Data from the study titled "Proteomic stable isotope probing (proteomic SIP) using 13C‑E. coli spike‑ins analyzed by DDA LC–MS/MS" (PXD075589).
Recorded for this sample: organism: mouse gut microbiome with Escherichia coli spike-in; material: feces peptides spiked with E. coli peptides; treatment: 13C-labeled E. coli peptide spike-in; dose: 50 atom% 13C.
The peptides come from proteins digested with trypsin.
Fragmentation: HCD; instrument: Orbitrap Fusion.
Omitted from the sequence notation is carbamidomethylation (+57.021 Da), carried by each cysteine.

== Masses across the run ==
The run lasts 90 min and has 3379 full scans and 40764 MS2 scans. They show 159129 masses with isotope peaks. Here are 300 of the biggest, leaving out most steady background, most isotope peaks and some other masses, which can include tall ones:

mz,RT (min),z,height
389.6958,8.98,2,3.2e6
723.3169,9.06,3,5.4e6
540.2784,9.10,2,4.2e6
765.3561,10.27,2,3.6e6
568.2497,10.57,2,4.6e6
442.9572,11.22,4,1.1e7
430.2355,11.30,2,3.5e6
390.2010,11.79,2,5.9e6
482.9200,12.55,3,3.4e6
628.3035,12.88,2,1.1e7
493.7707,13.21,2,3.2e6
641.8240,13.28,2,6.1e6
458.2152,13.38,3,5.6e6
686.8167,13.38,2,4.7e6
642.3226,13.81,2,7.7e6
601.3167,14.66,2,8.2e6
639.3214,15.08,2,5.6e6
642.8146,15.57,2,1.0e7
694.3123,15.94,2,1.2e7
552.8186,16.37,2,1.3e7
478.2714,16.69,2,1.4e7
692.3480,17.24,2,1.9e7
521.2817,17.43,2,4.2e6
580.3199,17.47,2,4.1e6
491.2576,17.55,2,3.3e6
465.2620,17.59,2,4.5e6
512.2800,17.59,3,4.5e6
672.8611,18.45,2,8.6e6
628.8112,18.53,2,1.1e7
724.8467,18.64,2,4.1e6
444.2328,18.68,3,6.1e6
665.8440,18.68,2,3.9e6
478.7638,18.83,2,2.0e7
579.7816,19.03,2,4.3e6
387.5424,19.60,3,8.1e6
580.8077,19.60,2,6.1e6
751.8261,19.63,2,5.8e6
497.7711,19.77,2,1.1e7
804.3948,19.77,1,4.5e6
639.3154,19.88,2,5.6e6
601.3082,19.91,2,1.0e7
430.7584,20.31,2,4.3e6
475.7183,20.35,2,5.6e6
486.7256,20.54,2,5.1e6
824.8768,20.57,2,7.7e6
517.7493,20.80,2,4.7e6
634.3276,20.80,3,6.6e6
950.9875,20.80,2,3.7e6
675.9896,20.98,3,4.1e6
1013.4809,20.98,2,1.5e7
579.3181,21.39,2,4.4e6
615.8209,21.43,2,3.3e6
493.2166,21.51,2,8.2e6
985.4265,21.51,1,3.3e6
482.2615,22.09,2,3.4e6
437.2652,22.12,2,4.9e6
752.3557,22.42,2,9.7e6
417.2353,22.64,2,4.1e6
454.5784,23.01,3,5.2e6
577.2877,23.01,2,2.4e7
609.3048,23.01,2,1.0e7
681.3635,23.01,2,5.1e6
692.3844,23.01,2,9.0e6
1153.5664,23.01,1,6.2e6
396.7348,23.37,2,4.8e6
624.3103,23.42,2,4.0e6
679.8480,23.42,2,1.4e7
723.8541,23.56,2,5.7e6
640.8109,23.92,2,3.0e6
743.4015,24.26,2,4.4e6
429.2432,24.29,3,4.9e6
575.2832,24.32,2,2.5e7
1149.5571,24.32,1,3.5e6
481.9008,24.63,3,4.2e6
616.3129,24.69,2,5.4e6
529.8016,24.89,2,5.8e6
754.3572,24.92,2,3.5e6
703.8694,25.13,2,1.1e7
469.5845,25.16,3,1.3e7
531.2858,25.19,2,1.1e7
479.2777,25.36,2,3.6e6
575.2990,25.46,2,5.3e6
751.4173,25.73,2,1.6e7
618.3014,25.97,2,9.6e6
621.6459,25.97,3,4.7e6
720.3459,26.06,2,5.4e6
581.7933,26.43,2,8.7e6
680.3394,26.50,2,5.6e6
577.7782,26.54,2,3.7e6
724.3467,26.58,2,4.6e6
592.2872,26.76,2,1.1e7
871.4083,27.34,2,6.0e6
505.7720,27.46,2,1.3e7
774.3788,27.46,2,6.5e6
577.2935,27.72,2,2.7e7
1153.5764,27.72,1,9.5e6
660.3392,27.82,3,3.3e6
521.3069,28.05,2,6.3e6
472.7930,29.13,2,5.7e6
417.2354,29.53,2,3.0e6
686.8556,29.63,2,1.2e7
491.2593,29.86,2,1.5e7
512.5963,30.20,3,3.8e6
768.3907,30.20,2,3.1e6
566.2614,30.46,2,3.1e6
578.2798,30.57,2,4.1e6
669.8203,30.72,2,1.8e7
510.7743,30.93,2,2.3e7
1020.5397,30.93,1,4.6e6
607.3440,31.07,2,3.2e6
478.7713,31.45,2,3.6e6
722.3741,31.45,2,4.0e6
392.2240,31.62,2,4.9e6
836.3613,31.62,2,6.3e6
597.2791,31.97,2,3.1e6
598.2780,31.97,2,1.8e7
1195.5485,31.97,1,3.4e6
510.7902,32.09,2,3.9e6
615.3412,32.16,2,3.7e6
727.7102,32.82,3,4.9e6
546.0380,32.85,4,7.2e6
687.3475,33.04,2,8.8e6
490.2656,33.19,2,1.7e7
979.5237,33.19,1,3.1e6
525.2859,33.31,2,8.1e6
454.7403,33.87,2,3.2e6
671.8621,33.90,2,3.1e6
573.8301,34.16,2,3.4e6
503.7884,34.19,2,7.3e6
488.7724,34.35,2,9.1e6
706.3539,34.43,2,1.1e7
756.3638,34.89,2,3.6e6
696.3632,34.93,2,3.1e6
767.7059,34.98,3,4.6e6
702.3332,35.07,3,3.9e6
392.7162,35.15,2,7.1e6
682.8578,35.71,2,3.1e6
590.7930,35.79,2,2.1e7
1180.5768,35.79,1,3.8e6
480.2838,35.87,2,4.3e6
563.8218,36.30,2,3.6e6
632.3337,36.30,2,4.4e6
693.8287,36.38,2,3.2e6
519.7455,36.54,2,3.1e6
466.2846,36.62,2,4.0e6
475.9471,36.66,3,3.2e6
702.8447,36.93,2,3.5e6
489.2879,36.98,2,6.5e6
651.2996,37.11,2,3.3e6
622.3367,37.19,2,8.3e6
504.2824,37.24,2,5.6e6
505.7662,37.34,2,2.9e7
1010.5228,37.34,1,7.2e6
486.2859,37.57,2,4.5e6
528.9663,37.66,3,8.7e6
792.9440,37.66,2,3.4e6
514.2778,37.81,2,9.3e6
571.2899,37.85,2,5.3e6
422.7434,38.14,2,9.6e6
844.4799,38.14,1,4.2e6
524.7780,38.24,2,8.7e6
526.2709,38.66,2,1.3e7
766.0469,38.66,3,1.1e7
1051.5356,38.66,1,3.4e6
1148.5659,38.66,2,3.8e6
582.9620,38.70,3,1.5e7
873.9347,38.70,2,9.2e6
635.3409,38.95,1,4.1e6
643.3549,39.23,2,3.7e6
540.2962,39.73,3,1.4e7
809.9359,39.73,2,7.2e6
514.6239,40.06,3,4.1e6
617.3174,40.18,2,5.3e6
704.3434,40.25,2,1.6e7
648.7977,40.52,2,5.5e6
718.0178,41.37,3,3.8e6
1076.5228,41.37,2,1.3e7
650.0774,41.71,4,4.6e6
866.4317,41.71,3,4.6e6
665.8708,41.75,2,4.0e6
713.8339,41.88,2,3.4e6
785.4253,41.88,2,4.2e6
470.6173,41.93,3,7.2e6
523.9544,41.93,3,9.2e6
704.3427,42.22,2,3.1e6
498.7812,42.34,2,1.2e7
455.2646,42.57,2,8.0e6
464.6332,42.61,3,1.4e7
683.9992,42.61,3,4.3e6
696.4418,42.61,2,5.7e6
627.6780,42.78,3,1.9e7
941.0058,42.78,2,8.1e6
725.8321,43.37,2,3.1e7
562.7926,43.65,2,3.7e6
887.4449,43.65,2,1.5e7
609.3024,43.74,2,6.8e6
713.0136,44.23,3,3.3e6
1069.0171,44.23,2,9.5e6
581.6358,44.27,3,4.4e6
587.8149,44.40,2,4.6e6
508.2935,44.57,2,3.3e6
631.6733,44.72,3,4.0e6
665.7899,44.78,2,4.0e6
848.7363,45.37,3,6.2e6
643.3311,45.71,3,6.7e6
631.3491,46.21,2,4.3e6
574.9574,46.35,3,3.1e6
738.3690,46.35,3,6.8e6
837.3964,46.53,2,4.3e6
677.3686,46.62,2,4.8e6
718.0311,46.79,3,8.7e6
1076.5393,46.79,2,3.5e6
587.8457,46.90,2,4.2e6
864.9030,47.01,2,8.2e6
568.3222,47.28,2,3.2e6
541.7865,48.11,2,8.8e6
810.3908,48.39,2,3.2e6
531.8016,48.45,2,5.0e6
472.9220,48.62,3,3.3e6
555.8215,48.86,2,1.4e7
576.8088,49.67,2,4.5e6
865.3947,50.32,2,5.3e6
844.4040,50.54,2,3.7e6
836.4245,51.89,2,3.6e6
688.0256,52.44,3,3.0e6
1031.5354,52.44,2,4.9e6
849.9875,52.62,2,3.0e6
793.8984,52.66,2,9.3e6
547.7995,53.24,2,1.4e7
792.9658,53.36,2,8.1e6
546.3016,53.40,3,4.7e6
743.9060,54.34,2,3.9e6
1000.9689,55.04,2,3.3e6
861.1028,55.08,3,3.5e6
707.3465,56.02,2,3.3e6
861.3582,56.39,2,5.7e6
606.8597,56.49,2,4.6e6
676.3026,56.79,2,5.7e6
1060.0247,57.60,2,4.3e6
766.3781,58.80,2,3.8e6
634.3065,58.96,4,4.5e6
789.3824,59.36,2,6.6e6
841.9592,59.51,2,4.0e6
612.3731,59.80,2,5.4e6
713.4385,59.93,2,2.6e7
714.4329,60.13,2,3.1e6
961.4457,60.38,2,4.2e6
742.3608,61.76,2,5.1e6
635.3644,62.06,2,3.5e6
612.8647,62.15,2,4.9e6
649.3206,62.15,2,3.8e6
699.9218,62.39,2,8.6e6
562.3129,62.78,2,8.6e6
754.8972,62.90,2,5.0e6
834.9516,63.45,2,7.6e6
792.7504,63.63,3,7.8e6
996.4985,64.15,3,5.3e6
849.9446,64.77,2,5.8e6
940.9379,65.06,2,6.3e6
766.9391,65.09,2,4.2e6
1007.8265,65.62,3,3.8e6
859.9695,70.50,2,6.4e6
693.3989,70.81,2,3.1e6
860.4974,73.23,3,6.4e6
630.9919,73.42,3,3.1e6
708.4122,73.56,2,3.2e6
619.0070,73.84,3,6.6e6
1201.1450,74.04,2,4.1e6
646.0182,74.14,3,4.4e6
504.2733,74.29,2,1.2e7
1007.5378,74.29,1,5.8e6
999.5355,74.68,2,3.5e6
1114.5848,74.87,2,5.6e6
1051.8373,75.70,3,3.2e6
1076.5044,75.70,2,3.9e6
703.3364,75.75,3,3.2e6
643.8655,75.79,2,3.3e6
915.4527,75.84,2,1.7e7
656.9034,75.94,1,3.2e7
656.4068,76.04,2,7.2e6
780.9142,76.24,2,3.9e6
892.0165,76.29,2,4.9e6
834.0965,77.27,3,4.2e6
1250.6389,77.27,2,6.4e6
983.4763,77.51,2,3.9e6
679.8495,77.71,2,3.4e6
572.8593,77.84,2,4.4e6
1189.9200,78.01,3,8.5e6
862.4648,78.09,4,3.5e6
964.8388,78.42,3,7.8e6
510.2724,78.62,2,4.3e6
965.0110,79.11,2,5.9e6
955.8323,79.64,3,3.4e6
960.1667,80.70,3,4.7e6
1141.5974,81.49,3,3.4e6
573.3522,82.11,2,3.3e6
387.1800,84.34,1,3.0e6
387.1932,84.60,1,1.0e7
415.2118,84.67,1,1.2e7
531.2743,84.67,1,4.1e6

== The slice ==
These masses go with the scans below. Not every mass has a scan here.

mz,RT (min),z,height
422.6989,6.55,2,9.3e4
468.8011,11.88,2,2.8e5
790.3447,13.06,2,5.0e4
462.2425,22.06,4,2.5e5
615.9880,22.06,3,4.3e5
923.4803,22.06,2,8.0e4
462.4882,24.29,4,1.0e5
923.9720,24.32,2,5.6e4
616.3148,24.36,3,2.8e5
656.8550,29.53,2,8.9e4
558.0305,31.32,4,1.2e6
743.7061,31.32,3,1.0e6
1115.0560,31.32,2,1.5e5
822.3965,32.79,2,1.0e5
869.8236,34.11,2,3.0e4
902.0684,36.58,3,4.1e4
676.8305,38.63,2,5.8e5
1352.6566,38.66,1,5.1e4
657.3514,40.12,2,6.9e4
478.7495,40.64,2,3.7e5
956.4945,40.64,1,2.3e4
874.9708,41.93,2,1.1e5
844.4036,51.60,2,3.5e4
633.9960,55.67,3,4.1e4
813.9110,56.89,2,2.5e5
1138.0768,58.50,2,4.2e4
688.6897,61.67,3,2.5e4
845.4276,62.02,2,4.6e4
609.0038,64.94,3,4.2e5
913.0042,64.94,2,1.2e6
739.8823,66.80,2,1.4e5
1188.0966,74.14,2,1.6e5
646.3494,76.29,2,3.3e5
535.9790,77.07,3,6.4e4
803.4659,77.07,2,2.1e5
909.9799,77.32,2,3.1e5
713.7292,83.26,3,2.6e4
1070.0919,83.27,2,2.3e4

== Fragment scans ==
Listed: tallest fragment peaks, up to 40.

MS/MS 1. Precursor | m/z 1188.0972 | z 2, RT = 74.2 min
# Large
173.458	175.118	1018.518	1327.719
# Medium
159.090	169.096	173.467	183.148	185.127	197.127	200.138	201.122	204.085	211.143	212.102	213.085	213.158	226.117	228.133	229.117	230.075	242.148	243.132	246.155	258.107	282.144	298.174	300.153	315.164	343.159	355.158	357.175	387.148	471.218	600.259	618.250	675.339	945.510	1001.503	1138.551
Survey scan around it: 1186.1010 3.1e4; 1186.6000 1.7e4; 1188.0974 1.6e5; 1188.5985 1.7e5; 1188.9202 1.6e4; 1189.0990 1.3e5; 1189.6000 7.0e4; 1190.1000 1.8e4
Assigned peaks: 230.075 [b_2], 298.174 [internal PLS], 315.164 [a_3], 343.159 [b_3], 357.175 [internal DLQ], 387.148 [internal QEE], 471.218 [b_4], 600.259 [b_5], 1018.518 [y_9], 1327.719 [y_12]
Interpretation: NDLQEEYGVPVIPLSVENMTK
Reliability: 90%
Runners-up: none

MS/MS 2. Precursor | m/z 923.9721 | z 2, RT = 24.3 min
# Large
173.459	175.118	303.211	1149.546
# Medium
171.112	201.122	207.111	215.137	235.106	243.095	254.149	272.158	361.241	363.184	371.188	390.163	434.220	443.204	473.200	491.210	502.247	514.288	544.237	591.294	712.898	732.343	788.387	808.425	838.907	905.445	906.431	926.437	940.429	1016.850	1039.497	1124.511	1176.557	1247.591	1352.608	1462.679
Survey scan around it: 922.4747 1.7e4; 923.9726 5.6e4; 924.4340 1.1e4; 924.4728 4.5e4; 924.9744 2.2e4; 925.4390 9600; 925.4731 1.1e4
Assigned peaks: 171.112 [b_2], 175.118 [y_1], 215.137 [internal IT], 254.149 [b_3-H2O], 272.158 [b_3], 303.211 [y_2], 591.294 [b_11-H2O++], 788.387 [y_13++], 808.425 [b_8], 838.907 [y_14++], 940.429 [y_7], 1039.497 [y_8], 1176.557 [y_9], 1247.591 [y_10], 1462.679 [y_12]
Interpretation: GITINTAHVEYQ(deam)TDKR
Reliability: 90%
Runners-up: none

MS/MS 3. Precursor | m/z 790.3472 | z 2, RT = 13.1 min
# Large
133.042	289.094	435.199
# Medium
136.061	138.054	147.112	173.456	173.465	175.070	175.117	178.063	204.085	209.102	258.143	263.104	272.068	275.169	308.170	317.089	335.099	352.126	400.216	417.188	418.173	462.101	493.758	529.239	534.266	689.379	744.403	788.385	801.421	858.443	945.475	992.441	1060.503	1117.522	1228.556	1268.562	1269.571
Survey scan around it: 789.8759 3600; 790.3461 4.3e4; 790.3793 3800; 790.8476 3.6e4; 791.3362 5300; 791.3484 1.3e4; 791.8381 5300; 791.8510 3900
Assigned peaks: 133.042 [imm C(cam)], 147.112 [y_1], 175.070 [b_2], 258.143 [y_2-NH3], 275.169 [y_2], 289.094 [internal CQ], 317.089 [b_3-H2O], 335.099 [b_3], 417.188 [y_3-H2O], 418.173 [y_3-NH3], 435.199 [y_3], 534.266 [y_4], 744.403 [y_6], 801.421 [y_7], 858.443 [y_8], 945.475 [y_9], 1060.503 [y_10], 1117.522 [y_11], 1228.556 [y_12-NH3]
Interpretation: SSCQGDSGGPLVCQK
Reliability: 99%
Runners-up: none

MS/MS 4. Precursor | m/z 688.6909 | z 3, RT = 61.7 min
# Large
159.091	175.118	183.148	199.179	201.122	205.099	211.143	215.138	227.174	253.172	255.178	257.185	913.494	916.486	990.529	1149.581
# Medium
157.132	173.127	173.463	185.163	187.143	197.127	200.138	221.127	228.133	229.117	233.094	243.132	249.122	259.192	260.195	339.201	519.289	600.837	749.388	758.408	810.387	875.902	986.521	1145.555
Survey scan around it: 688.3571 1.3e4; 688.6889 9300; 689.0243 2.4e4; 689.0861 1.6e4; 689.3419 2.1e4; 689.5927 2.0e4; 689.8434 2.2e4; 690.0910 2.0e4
Assigned peaks: no ion series assigned
Interpretation: unidentified

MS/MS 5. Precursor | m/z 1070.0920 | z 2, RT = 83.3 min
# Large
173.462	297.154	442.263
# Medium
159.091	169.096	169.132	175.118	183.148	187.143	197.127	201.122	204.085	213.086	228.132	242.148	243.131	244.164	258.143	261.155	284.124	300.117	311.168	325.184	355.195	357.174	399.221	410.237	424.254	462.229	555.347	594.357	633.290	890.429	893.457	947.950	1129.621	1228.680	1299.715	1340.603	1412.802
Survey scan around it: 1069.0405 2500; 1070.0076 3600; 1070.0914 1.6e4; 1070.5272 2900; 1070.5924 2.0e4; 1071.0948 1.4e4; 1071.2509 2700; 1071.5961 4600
Assigned peaks: 244.164 [y_2], 297.154 [internal PAQ], 300.117 [b_3-H2O], 357.174 [internal ENL], 410.237 [internal PAQI], 424.254 [y_4-H2O], 442.263 [y_4], 555.347 [y_5], 594.357 [internal PAQILA], 893.457 [b_9-H2O], 1129.621 [y_10], 1228.680 [y_11], 1299.715 [y_12], 1412.802 [y_13]
Interpretation: DTTPAQILAVFENLALPTPK
Reliability: 90%
Runners-up: none

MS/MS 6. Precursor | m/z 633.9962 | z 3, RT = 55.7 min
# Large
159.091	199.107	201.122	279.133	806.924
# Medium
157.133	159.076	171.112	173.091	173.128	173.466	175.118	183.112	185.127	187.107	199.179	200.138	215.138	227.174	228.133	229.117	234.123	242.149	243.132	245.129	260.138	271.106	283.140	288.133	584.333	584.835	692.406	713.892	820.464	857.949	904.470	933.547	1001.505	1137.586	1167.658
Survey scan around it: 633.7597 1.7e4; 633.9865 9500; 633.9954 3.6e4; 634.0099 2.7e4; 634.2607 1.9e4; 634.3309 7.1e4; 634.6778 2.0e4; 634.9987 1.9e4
Assigned peaks: 159.091 [imm W], 175.118 [y_1], 260.138 [a_2], 288.133 [b_2], 584.333 [y_10++], 584.835 [y_10++ isotope], 692.406 [y_6], 713.892 [y_13++], 806.924 [y_15++], 820.464 [y_7], 933.547 [y_8], 1167.658 [y_10]
Interpretation: WTGEGTTPHLQSIFLGR
Reliability: 90%
Runners-up: none

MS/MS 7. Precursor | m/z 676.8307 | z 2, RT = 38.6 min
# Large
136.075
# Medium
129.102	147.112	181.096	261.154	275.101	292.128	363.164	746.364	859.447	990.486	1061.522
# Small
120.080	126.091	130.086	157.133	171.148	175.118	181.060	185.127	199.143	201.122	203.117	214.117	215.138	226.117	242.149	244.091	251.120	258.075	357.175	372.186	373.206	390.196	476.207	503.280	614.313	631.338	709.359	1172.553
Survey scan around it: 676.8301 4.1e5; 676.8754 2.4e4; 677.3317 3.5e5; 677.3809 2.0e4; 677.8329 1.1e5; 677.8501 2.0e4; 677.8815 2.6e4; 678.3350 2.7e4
Assigned peaks: 129.102 [y_1-H2O], 130.086 [y_1-NH3], 136.075 [imm Y], 147.112 [y_1], 242.149 [internal QL], 244.091 [internal DQ], 261.154 [y_2], 275.101 [b_2-NH3], 292.128 [b_2], 357.175 [internal LDQ], 363.164 [b_3], 372.186 [y_3-H2O], 390.196 [y_3], 503.280 [y_4], 614.313 [y_5-NH3], 631.338 [y_5], 746.364 [y_6], 859.447 [y_7], 990.486 [y_8], 1061.522 [y_9], 1172.553 [y_10-NH3]
Interpretation: YQAMLDQLENK
Reliability: 99%
Runners-up: none

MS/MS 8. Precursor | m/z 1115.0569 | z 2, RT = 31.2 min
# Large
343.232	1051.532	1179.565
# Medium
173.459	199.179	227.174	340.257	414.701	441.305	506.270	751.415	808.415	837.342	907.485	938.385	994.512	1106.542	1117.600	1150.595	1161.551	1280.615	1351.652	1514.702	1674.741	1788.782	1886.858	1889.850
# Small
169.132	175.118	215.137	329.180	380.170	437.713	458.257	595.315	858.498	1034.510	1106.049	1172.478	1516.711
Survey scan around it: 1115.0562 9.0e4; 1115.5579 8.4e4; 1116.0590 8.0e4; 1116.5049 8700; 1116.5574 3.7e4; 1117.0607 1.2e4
Assigned peaks: 199.179 [a_2], 215.137 [internal LT], 227.174 [b_2], 329.180 [internal LTN], 340.257 [b_3], 343.232 [y_3], 441.305 [b_4], 458.257 [y_4], 595.315 [y_5], 751.415 [y_6], 1106.049 [prec-H2O++], 1106.542 [prec-H2O++ isotope], 1161.551 [y_10-H2O], 1179.565 [y_10], 1280.615 [y_11], 1351.652 [y_12], 1514.702 [y_13], 1674.741 [y_14], 1788.782 [y_15], 1886.858 [b_16]
Interpretation: LLLTNCYATPSEDRHDPVK
Reliability: 99%
Runners-up: none

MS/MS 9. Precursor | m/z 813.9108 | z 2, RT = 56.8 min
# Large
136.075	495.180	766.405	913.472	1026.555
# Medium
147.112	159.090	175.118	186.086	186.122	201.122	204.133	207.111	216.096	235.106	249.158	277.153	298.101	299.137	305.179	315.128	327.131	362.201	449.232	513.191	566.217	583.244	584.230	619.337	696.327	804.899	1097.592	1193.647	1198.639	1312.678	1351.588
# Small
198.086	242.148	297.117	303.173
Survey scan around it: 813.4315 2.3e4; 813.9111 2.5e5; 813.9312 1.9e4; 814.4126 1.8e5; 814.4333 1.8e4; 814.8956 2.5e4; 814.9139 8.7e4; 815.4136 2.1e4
Assigned peaks: 147.112 [y_1], 186.086 [b_2], 186.122 [y_2-H2O], 198.086 [internal NT-H2O], 201.122 [internal LS], 204.133 [y_2], 216.096 [internal NT], 297.117 [b_3-H2O], 298.101 [b_3-NH3], 305.179 [y_3], 315.128 [b_3], 362.201 [y_4], 449.232 [y_5], 513.191 [b_5-NH3], 583.244 [b_6-H2O], 584.230 [b_6-NH3], 619.337 [y_7], 696.327 [b_7-H2O], 766.405 [y_8], 804.899 [prec-H2O++], 913.472 [y_9], 1026.555 [y_10], 1097.592 [y_11], 1198.639 [y_12], 1312.678 [y_13]
Interpretation: QGENTAIFFGLSGTGK
Reliability: 99%
Runners-up: none

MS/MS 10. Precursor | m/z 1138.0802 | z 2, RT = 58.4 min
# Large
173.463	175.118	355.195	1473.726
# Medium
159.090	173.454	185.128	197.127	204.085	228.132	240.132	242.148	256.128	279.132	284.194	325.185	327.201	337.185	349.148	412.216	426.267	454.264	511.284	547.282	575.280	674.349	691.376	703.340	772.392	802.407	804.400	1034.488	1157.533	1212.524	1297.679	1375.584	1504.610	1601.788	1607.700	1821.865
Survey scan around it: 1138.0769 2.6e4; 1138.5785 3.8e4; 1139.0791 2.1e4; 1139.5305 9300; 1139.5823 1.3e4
Assigned peaks: 175.118 [y_1], 185.128 [internal LA], 197.127 [b_2], 228.132 [internal AVG], 242.148 [internal QL], 256.128 [internal PSA], 327.201 [a_4], 337.185 [b_4-H2O], 349.148 [internal GYQ], 355.195 [b_4], 412.216 [internal PSAVG], 426.267 [a_5], 454.264 [b_5], 511.284 [b_6], 575.280 [internal PSAVGY], 674.349 [b_7], 802.407 [b_8], 1473.726 [y_13], 1601.788 [y_14], 1821.865 [y_16]
Interpretation: VPSAVGYQPTLATEMGQLQER
Reliability: 90%
Runners-up: none

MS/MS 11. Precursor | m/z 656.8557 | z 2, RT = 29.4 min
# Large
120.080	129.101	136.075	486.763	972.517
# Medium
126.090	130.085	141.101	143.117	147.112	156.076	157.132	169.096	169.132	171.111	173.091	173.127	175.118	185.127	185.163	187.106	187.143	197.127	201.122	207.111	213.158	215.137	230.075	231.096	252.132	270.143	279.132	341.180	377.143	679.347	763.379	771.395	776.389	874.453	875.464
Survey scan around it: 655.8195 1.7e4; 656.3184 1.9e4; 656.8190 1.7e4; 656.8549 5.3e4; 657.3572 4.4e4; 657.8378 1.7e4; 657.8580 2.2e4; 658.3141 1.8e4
Assigned peaks: 156.076 [y_1], 173.091 [b_2], 252.132 [b_3-H2O], 270.143 [b_3], 341.180 [b_4], 486.763 [y_10++], 679.347 [y_7], 875.464 [y_9], 972.517 [y_10]
Interpretation: ATPAPPVGPALGQH
Reliability: 90%
Runners-up: none

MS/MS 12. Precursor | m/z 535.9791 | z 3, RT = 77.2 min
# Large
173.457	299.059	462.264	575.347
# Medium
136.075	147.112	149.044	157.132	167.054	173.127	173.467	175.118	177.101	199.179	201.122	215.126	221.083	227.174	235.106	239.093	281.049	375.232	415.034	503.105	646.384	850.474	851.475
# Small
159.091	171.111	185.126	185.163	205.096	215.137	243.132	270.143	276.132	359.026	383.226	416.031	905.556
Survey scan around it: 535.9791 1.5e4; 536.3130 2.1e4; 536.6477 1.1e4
Assigned peaks: 175.118 [y_1], 199.179 [a_2], 227.174 [b_2], 276.132 [internal GFA], 375.232 [y_3], 462.264 [y_4], 575.347 [y_5], 646.384 [y_6], 850.474 [y_8], 851.475 [y_8 isotope]
Interpretation: ILLSSLEGFAISSIR
Reliability: 99%
Runners-up: none

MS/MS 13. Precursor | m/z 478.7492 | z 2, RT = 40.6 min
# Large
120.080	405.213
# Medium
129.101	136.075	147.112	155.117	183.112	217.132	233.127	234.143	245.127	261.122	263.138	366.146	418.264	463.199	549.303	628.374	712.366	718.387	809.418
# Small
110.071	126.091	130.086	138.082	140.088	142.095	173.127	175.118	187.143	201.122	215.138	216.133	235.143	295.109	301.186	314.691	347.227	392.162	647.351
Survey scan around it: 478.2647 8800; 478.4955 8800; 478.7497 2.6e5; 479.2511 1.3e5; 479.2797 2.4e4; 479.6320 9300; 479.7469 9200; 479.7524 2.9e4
Assigned peaks: 120.080 [imm F], 129.101 [y_1-H2O], 130.086 [y_1-NH3], 136.075 [imm Y], 147.112 [y_1], 201.122 [y_4-NH3++], 216.133 [y_2-H2O], 217.132 [a_2], 233.127 [internal PY-CO], 234.143 [y_2], 245.127 [b_2], 261.122 [internal PY], 295.109 [internal YM], 347.227 [y_3], 366.146 [internal YMA], 392.162 [internal PYM], 405.213 [y_7++], 418.264 [y_4], 463.199 [internal PYMA], 549.303 [y_5], 712.366 [y_6], 809.418 [y_7]
Interpretation: FPYMALSK
Reliability: 99%
Runners-up: none

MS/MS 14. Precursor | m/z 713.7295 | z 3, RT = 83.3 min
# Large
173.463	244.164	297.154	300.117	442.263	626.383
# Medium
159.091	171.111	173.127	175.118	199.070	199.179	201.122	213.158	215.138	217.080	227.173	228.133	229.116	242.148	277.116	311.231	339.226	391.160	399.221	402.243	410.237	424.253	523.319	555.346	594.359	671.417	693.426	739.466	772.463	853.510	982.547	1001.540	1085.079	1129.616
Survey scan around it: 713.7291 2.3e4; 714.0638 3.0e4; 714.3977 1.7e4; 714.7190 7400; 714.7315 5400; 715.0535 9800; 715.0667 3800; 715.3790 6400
The same neutral mass as scan 5, at another charge and at about the same time. Recurring here: scan 5's y_2, y_4, y_5 and y_10.
Assigned peaks: 199.070 [b_2-H2O], 217.080 [b_2], 244.164 [y_2], 297.154 [internal PAQ], 300.117 [b_3-H2O], 391.160 [internal FEN], 410.237 [internal PAQI], 424.253 [y_4-H2O], 442.263 [y_4], 523.319 [internal PAQIL], 555.346 [y_5], 594.359 [internal PAQILA], 626.383 [y_6], 739.466 [y_7], 853.510 [y_8], 982.547 [y_9], 1129.616 [y_10]
Interpretation: DTTPAQILAVFENLALPTPK
Reliability: 90%
Runners-up: none

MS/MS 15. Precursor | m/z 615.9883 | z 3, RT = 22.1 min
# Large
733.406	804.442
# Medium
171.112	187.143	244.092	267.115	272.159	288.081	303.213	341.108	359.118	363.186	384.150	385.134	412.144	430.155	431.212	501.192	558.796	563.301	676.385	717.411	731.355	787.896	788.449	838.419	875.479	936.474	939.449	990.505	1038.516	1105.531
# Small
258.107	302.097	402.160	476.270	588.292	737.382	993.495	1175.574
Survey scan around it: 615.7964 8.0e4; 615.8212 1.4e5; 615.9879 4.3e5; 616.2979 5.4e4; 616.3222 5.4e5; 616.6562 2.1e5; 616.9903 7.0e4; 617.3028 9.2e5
Relative to scan 2, the neutral mass is about 0.99 Da lighter. Shared peaks include scan 2's b_2, b_3 and y_2. Moved by the same mass, divided by the ion's charge: that scan's y_7 to 939.449, y_8 to 1038.516, y_9 to 1175.574, y_13++ to 787.896, y_14++ to 838.419.
Assigned peaks: 171.112 [b_2], 272.159 [b_3], 303.213 [y_2], 588.292 [y_9++], 731.355 [y_12++], 787.896 [y_13++], 838.419 [y_14++], 939.449 [y_7], 1038.516 [y_8], 1175.574 [y_9]
Interpretation: GITINTAHVEYQTDKR
Reliability: 90%
Runners-up: none

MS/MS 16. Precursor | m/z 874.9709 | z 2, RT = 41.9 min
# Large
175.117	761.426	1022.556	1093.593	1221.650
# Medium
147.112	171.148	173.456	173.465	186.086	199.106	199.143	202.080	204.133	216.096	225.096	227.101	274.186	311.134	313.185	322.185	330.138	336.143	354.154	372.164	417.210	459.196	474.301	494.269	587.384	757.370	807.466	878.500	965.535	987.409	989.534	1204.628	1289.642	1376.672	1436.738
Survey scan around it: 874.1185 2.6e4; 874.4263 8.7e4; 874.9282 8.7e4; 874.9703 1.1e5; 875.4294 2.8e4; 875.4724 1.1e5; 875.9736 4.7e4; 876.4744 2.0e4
Assigned peaks: 171.148 [a_2], 175.117 [y_1], 199.143 [b_2], 202.080 [internal NS], 216.096 [internal SQ], 274.186 [y_2], 313.185 [b_3], 330.138 [internal NSQ], 474.301 [y_4], 587.384 [y_5], 807.466 [y_7], 878.500 [y_8], 965.535 [y_9], 1022.556 [y_10], 1093.593 [y_11], 1204.628 [y_12-NH3], 1221.650 [y_12], 1436.738 [y_14]
Interpretation: VVNSQQAGSAGYLSIVR
Reliability: 99%
Runners-up: none

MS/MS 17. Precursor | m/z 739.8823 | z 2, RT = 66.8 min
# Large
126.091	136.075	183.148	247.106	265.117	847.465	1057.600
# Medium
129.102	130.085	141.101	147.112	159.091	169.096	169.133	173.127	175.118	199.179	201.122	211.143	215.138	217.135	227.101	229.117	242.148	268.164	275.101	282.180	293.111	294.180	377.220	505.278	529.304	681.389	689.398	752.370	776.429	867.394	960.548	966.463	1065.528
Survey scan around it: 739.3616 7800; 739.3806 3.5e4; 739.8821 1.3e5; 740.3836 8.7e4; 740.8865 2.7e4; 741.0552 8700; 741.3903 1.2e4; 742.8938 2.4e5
Assigned peaks: 129.102 [y_1-H2O], 130.085 [y_1-NH3], 136.075 [imm Y], 147.112 [y_1], 183.148 [internal PI-CO], 211.143 [internal PI], 227.101 [internal EP], 242.148 [internal LQ], 265.117 [a_2], 275.101 [b_2-H2O], 282.180 [internal PIA], 293.111 [b_2], 377.220 [y_3], 505.278 [y_4], 529.304 [y_10++], 689.398 [y_6], 776.429 [y_7], 847.465 [y_8], 960.548 [y_9], 1057.600 [y_10]
Interpretation: EYEPIASALQMVK
Reliability: 99%
Runners-up: none

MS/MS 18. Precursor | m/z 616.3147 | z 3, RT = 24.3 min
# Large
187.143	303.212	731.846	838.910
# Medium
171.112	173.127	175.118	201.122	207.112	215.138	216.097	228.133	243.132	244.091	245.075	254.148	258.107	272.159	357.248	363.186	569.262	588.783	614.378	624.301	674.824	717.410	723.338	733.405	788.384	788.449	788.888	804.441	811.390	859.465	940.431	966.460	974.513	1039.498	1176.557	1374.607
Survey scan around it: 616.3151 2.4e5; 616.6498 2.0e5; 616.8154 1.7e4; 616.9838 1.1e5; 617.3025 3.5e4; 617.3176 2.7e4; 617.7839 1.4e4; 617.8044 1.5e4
Same neutral mass as scan 2, in a different charge state and at about the same time. Shared peaks include scan 2's b_3, y_1, y_2, y_7, y_8, y_9, y_13++ and y_14++.
Assigned peaks: 171.112 [b_2], 175.118 [y_1], 187.143 [internal IT-CO], 215.138 [internal IT], 216.097 [internal NT], 228.133 [internal IN], 254.148 [b_3-H2O], 272.159 [b_3], 303.212 [y_2], 588.783 [y_9++], 624.301 [y_10++], 674.824 [y_11++], 723.338 [y_12-NH3++], 731.846 [y_12++], 788.384 [y_13++], 788.888 [y_13++ isotope], 811.390 [y_6], 838.910 [y_14++], 940.431 [y_7], 1039.498 [y_8], 1176.557 [y_9]
Interpretation: GITINTAHVEYQ(deam)TDKR
Reliability: 90%
Runners-up: none

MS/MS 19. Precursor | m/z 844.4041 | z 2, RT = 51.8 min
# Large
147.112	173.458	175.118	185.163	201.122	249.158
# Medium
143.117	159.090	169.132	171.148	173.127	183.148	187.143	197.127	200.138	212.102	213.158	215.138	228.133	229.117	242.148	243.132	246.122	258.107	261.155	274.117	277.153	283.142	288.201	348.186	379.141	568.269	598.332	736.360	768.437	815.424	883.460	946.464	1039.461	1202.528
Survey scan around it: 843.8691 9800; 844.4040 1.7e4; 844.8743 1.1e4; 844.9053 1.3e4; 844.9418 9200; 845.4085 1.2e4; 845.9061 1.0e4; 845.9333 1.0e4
Assigned peaks: 147.112 [y_1], 159.090 [imm W], 185.163 [a_2], 213.158 [b_2], 261.155 [y_2], 348.186 [y_3], 568.269 [y_5], 1039.461 [y_9], 1202.528 [y_10]
Interpretation: LVSWYDNELGYSNK
Reliability: 75%
Runners-up: none

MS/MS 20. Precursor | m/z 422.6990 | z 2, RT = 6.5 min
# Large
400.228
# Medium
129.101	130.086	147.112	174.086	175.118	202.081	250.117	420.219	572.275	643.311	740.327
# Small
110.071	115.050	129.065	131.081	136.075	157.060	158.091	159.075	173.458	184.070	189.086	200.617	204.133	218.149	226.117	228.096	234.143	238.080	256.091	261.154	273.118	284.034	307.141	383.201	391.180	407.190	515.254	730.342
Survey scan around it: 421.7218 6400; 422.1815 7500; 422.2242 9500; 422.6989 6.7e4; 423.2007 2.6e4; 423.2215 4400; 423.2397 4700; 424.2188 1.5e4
Assigned peaks: 129.065 [internal AG], 131.081 [internal SA-CO], 158.091 [y_1-NH3], 159.075 [internal SA], 174.086 [a_2], 175.118 [y_1], 184.070 [b_2-H2O], 202.081 [b_2], 226.117 [internal PQ], 256.091 [b_3-NH3], 273.118 [b_3], 383.201 [y_3-NH3], 400.228 [y_3], 515.254 [y_4], 572.275 [y_5], 643.311 [y_6], 730.342 [y_7]
Interpretation: NSAGDPQR
Reliability: 99%
Runners-up: none

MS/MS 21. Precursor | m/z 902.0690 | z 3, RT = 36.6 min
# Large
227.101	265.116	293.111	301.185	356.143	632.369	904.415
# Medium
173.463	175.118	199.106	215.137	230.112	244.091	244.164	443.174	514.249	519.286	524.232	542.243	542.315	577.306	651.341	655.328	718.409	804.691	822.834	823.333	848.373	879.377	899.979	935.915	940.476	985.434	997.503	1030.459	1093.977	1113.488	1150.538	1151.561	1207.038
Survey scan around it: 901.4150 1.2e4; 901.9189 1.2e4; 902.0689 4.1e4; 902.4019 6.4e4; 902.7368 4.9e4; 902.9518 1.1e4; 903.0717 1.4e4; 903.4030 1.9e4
Assigned peaks: 265.116 [a_2], 293.111 [b_2], 301.185 [y_3], 356.143 [internal EPE], 443.174 [internal PEES], 542.243 [internal PEESV], 655.328 [internal PEESVL], 804.691 [y_20+++], 822.834 [y_13++], 823.333 [y_13++ isotope], 848.373 [y_7], 879.377 [y_14++], 935.915 [y_15++], 985.434 [y_8], 1113.488 [y_9]
Interpretation: YEPEESVLIENCQQHCVCQPGK
Reliability: 90%
Runners-up: none

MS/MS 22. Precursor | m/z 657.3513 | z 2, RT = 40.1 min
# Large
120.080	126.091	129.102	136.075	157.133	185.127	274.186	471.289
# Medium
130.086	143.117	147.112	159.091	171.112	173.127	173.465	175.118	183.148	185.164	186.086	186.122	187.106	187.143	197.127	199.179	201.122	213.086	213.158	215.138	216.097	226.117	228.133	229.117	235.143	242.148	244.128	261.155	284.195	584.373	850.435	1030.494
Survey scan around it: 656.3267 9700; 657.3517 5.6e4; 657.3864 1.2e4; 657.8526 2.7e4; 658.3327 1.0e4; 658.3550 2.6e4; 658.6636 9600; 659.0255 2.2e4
Assigned peaks: 129.102 [y_1-H2O], 130.086 [y_1-NH3], 147.112 [y_1], 157.133 [a_2], 185.127 [b_2], 244.128 [y_2-NH3], 261.155 [y_2], 284.195 [b_3], 471.289 [y_4], 584.373 [y_5], 1030.494 [y_9]
Interpretation: ALVSEDDIPINK
Reliability: 99%
Runners-up: none

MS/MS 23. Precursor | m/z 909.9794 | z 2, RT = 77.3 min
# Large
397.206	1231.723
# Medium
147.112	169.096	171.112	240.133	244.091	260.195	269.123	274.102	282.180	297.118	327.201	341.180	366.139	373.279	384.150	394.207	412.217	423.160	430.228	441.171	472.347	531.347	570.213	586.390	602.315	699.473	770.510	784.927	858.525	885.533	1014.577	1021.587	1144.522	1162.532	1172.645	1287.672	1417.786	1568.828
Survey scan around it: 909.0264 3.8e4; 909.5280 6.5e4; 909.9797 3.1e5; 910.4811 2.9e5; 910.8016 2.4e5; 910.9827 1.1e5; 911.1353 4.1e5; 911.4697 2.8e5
Assigned peaks: 147.112 [y_1], 244.091 [b_3], 260.195 [y_2], 274.102 [internal SGE], 297.118 [b_4-H2O], 384.150 [b_5-H2O], 397.206 [internal GEPL], 441.171 [b_6-H2O], 531.347 [y_5], 570.213 [b_7-H2O], 602.315 [internal PLYLD], 858.525 [y_8], 1021.587 [y_9], 1231.723 [y_11], 1417.786 [y_13]
Interpretation: EGGASGEPLYLDVLASLK
Reliability: 90%
Runners-up: none
Probable co-eluting peptide: GLSTAVGDEGGFAPALDGTEDALNVIIK/3 at m/z 910.80, with 171.112 [b_2], 373.279 [y_3], 430.228 [b_5], 472.347 [y_4], 586.390 [y_5], 699.473 [y_6], 770.510 [y_7], 885.533 [y_8], 1014.577 [y_9], 1162.532 [b_13], 1172.645 [y_11], 1287.672 [y_12]

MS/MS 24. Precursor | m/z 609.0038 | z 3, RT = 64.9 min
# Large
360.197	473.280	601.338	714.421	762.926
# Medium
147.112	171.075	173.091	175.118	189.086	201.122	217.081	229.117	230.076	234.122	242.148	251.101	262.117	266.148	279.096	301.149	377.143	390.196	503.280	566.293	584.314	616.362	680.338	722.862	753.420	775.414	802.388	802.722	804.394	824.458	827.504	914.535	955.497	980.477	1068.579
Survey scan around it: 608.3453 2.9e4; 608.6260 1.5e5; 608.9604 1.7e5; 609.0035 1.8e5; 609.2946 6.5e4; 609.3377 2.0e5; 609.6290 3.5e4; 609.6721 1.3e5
Assigned peaks: 173.091 [b_2], 175.118 [y_1], 201.122 [internal SL], 242.148 [internal LQ], 266.148 [internal PPA], 301.149 [b_3], 360.197 [y_3], 473.280 [y_4], 566.293 [b_6], 584.314 [y_5-NH3], 601.338 [y_5], 714.421 [y_6], 762.926 [y_14++], 827.504 [y_7], 914.535 [y_8], 980.477 [b_10-H2O]
Interpretation: TAQPPAPTFSLLQIGQR
Reliability: 99%
Runners-up: none

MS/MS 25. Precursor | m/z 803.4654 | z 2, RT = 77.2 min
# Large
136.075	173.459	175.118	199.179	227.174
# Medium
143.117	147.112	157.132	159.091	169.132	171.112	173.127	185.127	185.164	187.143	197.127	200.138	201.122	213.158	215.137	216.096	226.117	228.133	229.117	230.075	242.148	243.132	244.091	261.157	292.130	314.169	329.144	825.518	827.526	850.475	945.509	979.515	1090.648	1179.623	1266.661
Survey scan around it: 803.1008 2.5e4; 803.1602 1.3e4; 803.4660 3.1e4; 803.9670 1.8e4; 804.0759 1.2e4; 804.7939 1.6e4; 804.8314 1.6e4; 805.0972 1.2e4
Same neutral mass as scan 12, at another charge and at about the same time. Shared peaks include that scan's b_2, y_1 and y_8.
Assigned peaks: 175.118 [y_1], 199.179 [a_2], 227.174 [b_2], 850.475 [y_8], 979.515 [y_9], 1179.623 [y_11], 1266.661 [y_12]
Interpretation: ILLSSLEGFAISSIR
Reliability: 90%
Runners-up: none

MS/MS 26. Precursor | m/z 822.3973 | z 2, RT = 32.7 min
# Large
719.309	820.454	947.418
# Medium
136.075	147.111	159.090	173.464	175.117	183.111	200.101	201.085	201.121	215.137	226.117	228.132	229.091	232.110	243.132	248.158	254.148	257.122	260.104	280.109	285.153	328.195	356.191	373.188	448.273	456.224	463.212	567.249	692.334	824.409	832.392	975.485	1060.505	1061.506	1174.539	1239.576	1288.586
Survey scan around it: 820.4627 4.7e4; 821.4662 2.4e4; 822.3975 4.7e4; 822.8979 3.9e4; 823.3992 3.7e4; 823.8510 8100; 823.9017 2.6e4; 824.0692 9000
Assigned peaks: 175.117 [y_1], 200.101 [b_3], 228.132 [internal NI], 229.091 [internal NN], 257.122 [b_4], 285.153 [internal GAGV], 328.195 [a_5], 356.191 [b_5], 567.249 [b_7-NH3], 719.309 [y_6], 832.392 [y_7], 947.418 [y_8], 1060.505 [y_9], 1061.506 [y_9 isotope], 1174.539 [y_10], 1288.586 [y_11]
Interpretation: AGAGVNNIDLPACSER
Reliability: 99%
Runners-up: none

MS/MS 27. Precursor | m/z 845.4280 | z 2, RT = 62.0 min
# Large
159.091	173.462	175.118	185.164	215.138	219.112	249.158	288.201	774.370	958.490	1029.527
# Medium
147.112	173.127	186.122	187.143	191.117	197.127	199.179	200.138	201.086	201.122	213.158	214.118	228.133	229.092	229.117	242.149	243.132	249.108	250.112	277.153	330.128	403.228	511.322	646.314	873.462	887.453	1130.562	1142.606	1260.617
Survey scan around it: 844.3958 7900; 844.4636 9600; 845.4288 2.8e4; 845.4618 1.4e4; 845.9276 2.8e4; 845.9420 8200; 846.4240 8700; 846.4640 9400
Assigned peaks: 175.118 [y_1], 191.117 [a_2], 219.112 [b_2], 288.201 [y_2], 330.128 [internal AEE], 403.228 [y_3], 646.314 [y_5], 774.370 [y_6], 887.453 [y_7], 958.490 [y_8], 1029.527 [y_9], 1142.606 [y_10]
Interpretation: AFAEELAAIQDQDLR
Reliability: 99%
Runners-up: none

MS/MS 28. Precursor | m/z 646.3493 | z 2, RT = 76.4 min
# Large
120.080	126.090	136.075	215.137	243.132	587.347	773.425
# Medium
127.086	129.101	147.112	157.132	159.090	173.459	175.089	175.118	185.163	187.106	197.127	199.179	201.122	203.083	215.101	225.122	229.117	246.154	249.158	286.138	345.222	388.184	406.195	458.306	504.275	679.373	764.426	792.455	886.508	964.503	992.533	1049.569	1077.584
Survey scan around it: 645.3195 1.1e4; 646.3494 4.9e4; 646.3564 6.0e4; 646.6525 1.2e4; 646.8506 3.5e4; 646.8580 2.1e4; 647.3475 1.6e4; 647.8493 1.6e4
Assigned peaks: 136.075 [imm Y], 175.118 [y_1], 187.106 [a_2], 215.101 [b_2], 286.138 [internal IGD], 388.184 [internal ELY-H2O], 406.195 [internal ELY], 679.373 [y_5], 792.455 [y_6], 964.503 [y_8], 1077.584 [y_9]
Interpretation: DVIGDLVELYR
Reliability: 99%
Runners-up: none

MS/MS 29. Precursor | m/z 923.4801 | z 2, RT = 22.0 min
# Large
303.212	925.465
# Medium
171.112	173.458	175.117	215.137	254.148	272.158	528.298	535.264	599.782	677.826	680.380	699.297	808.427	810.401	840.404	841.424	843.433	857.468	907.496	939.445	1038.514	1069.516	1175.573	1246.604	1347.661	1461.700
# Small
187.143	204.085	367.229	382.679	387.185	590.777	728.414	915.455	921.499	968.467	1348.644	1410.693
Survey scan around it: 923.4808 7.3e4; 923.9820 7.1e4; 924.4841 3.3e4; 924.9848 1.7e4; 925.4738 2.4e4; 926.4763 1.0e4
The same neutral mass as scan 15, in a different charge state and at about the same time. Shared peaks include scan 15's b_2, b_3, y_2, y_7, y_8 and y_9.
Assigned peaks: 171.112 [b_2], 175.117 [y_1], 187.143 [internal IT-CO], 215.137 [internal IT], 254.148 [b_3-H2O], 272.158 [b_3], 303.212 [y_2], 367.229 [b_4-H2O], 808.427 [b_8], 810.401 [y_6], 907.496 [b_9], 939.445 [y_7], 1038.514 [y_8], 1175.573 [y_9], 1246.604 [y_10], 1347.661 [y_11], 1410.693 [b_13-H2O], 1461.700 [y_12]
Interpretation: GITINTAHVEYQTDKR
Reliability: 99%
Runners-up: none

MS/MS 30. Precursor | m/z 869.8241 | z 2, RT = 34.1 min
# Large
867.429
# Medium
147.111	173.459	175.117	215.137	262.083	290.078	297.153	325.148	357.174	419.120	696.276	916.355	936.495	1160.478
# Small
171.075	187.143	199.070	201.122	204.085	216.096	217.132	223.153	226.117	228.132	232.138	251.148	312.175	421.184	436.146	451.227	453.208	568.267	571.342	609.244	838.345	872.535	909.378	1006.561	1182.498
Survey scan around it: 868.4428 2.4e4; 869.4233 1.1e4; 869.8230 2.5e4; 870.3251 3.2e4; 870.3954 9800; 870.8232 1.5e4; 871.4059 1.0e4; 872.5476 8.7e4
Assigned peaks: 147.111 [y_1], 262.083 [a_2], 290.078 [b_2], 419.120 [b_3], 421.184 [y_3], 609.244 [y_5], 696.276 [y_6], 916.355 [y_8], 1160.478 [y_10]
Interpretation: CEECPFGYSGMNCK
Reliability: 99%
Runners-up: none

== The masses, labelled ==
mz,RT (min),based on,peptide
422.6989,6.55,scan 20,NSAGDPQR
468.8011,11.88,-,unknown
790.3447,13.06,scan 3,SSCQGDSGGPLVCQK
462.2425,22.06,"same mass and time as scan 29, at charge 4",GITINTAHVEYQTDKR
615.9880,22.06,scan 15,GITINTAHVEYQTDKR
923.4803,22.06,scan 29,GITINTAHVEYQTDKR
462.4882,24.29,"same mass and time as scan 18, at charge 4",GITINTAHVEYQ(deam)TDKR
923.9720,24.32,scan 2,GITINTAHVEYQ(deam)TDKR
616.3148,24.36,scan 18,GITINTAHVEYQ(deam)TDKR
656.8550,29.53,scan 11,ATPAPPVGPALGQH
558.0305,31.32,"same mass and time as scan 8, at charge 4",LLLTNCYATPSEDRHDPVK
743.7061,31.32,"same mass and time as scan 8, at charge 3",LLLTNCYATPSEDRHDPVK
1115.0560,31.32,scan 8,LLLTNCYATPSEDRHDPVK
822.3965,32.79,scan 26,AGAGVNNIDLPACSER
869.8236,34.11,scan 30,CEECPFGYSGMNCK
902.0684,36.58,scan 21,YEPEESVLIENCQQHCVCQPGK
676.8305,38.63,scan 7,YQAMLDQLENK
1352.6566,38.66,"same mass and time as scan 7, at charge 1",YQAMLDQLENK
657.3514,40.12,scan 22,ALVSEDDIPINK
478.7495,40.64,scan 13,FPYMALSK
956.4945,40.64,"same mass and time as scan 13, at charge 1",FPYMALSK
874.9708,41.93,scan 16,VVNSQQAGSAGYLSIVR
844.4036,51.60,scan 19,LVSWYDNELGYSNK (uncertain)
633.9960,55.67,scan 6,WTGEGTTPHLQSIFLGR
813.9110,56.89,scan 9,QGENTAIFFGLSGTGK
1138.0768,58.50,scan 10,VPSAVGYQPTLATEMGQLQER
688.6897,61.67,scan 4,unknown
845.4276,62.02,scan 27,AFAEELAAIQDQDLR
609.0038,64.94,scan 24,TAQPPAPTFSLLQIGQR
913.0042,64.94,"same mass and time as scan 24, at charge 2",TAQPPAPTFSLLQIGQR
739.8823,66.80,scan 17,EYEPIASALQMVK
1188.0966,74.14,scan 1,NDLQEEYGVPVIPLSVENMTK
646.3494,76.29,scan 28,DVIGDLVELYR
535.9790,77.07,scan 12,ILLSSLEGFAISSIR
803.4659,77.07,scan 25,ILLSSLEGFAISSIR
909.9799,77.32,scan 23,EGGASGEPLYLDVLASLK
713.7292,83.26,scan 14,DTTPAQILAVFENLALPTPK
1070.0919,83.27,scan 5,DTTPAQILAVFENLALPTPK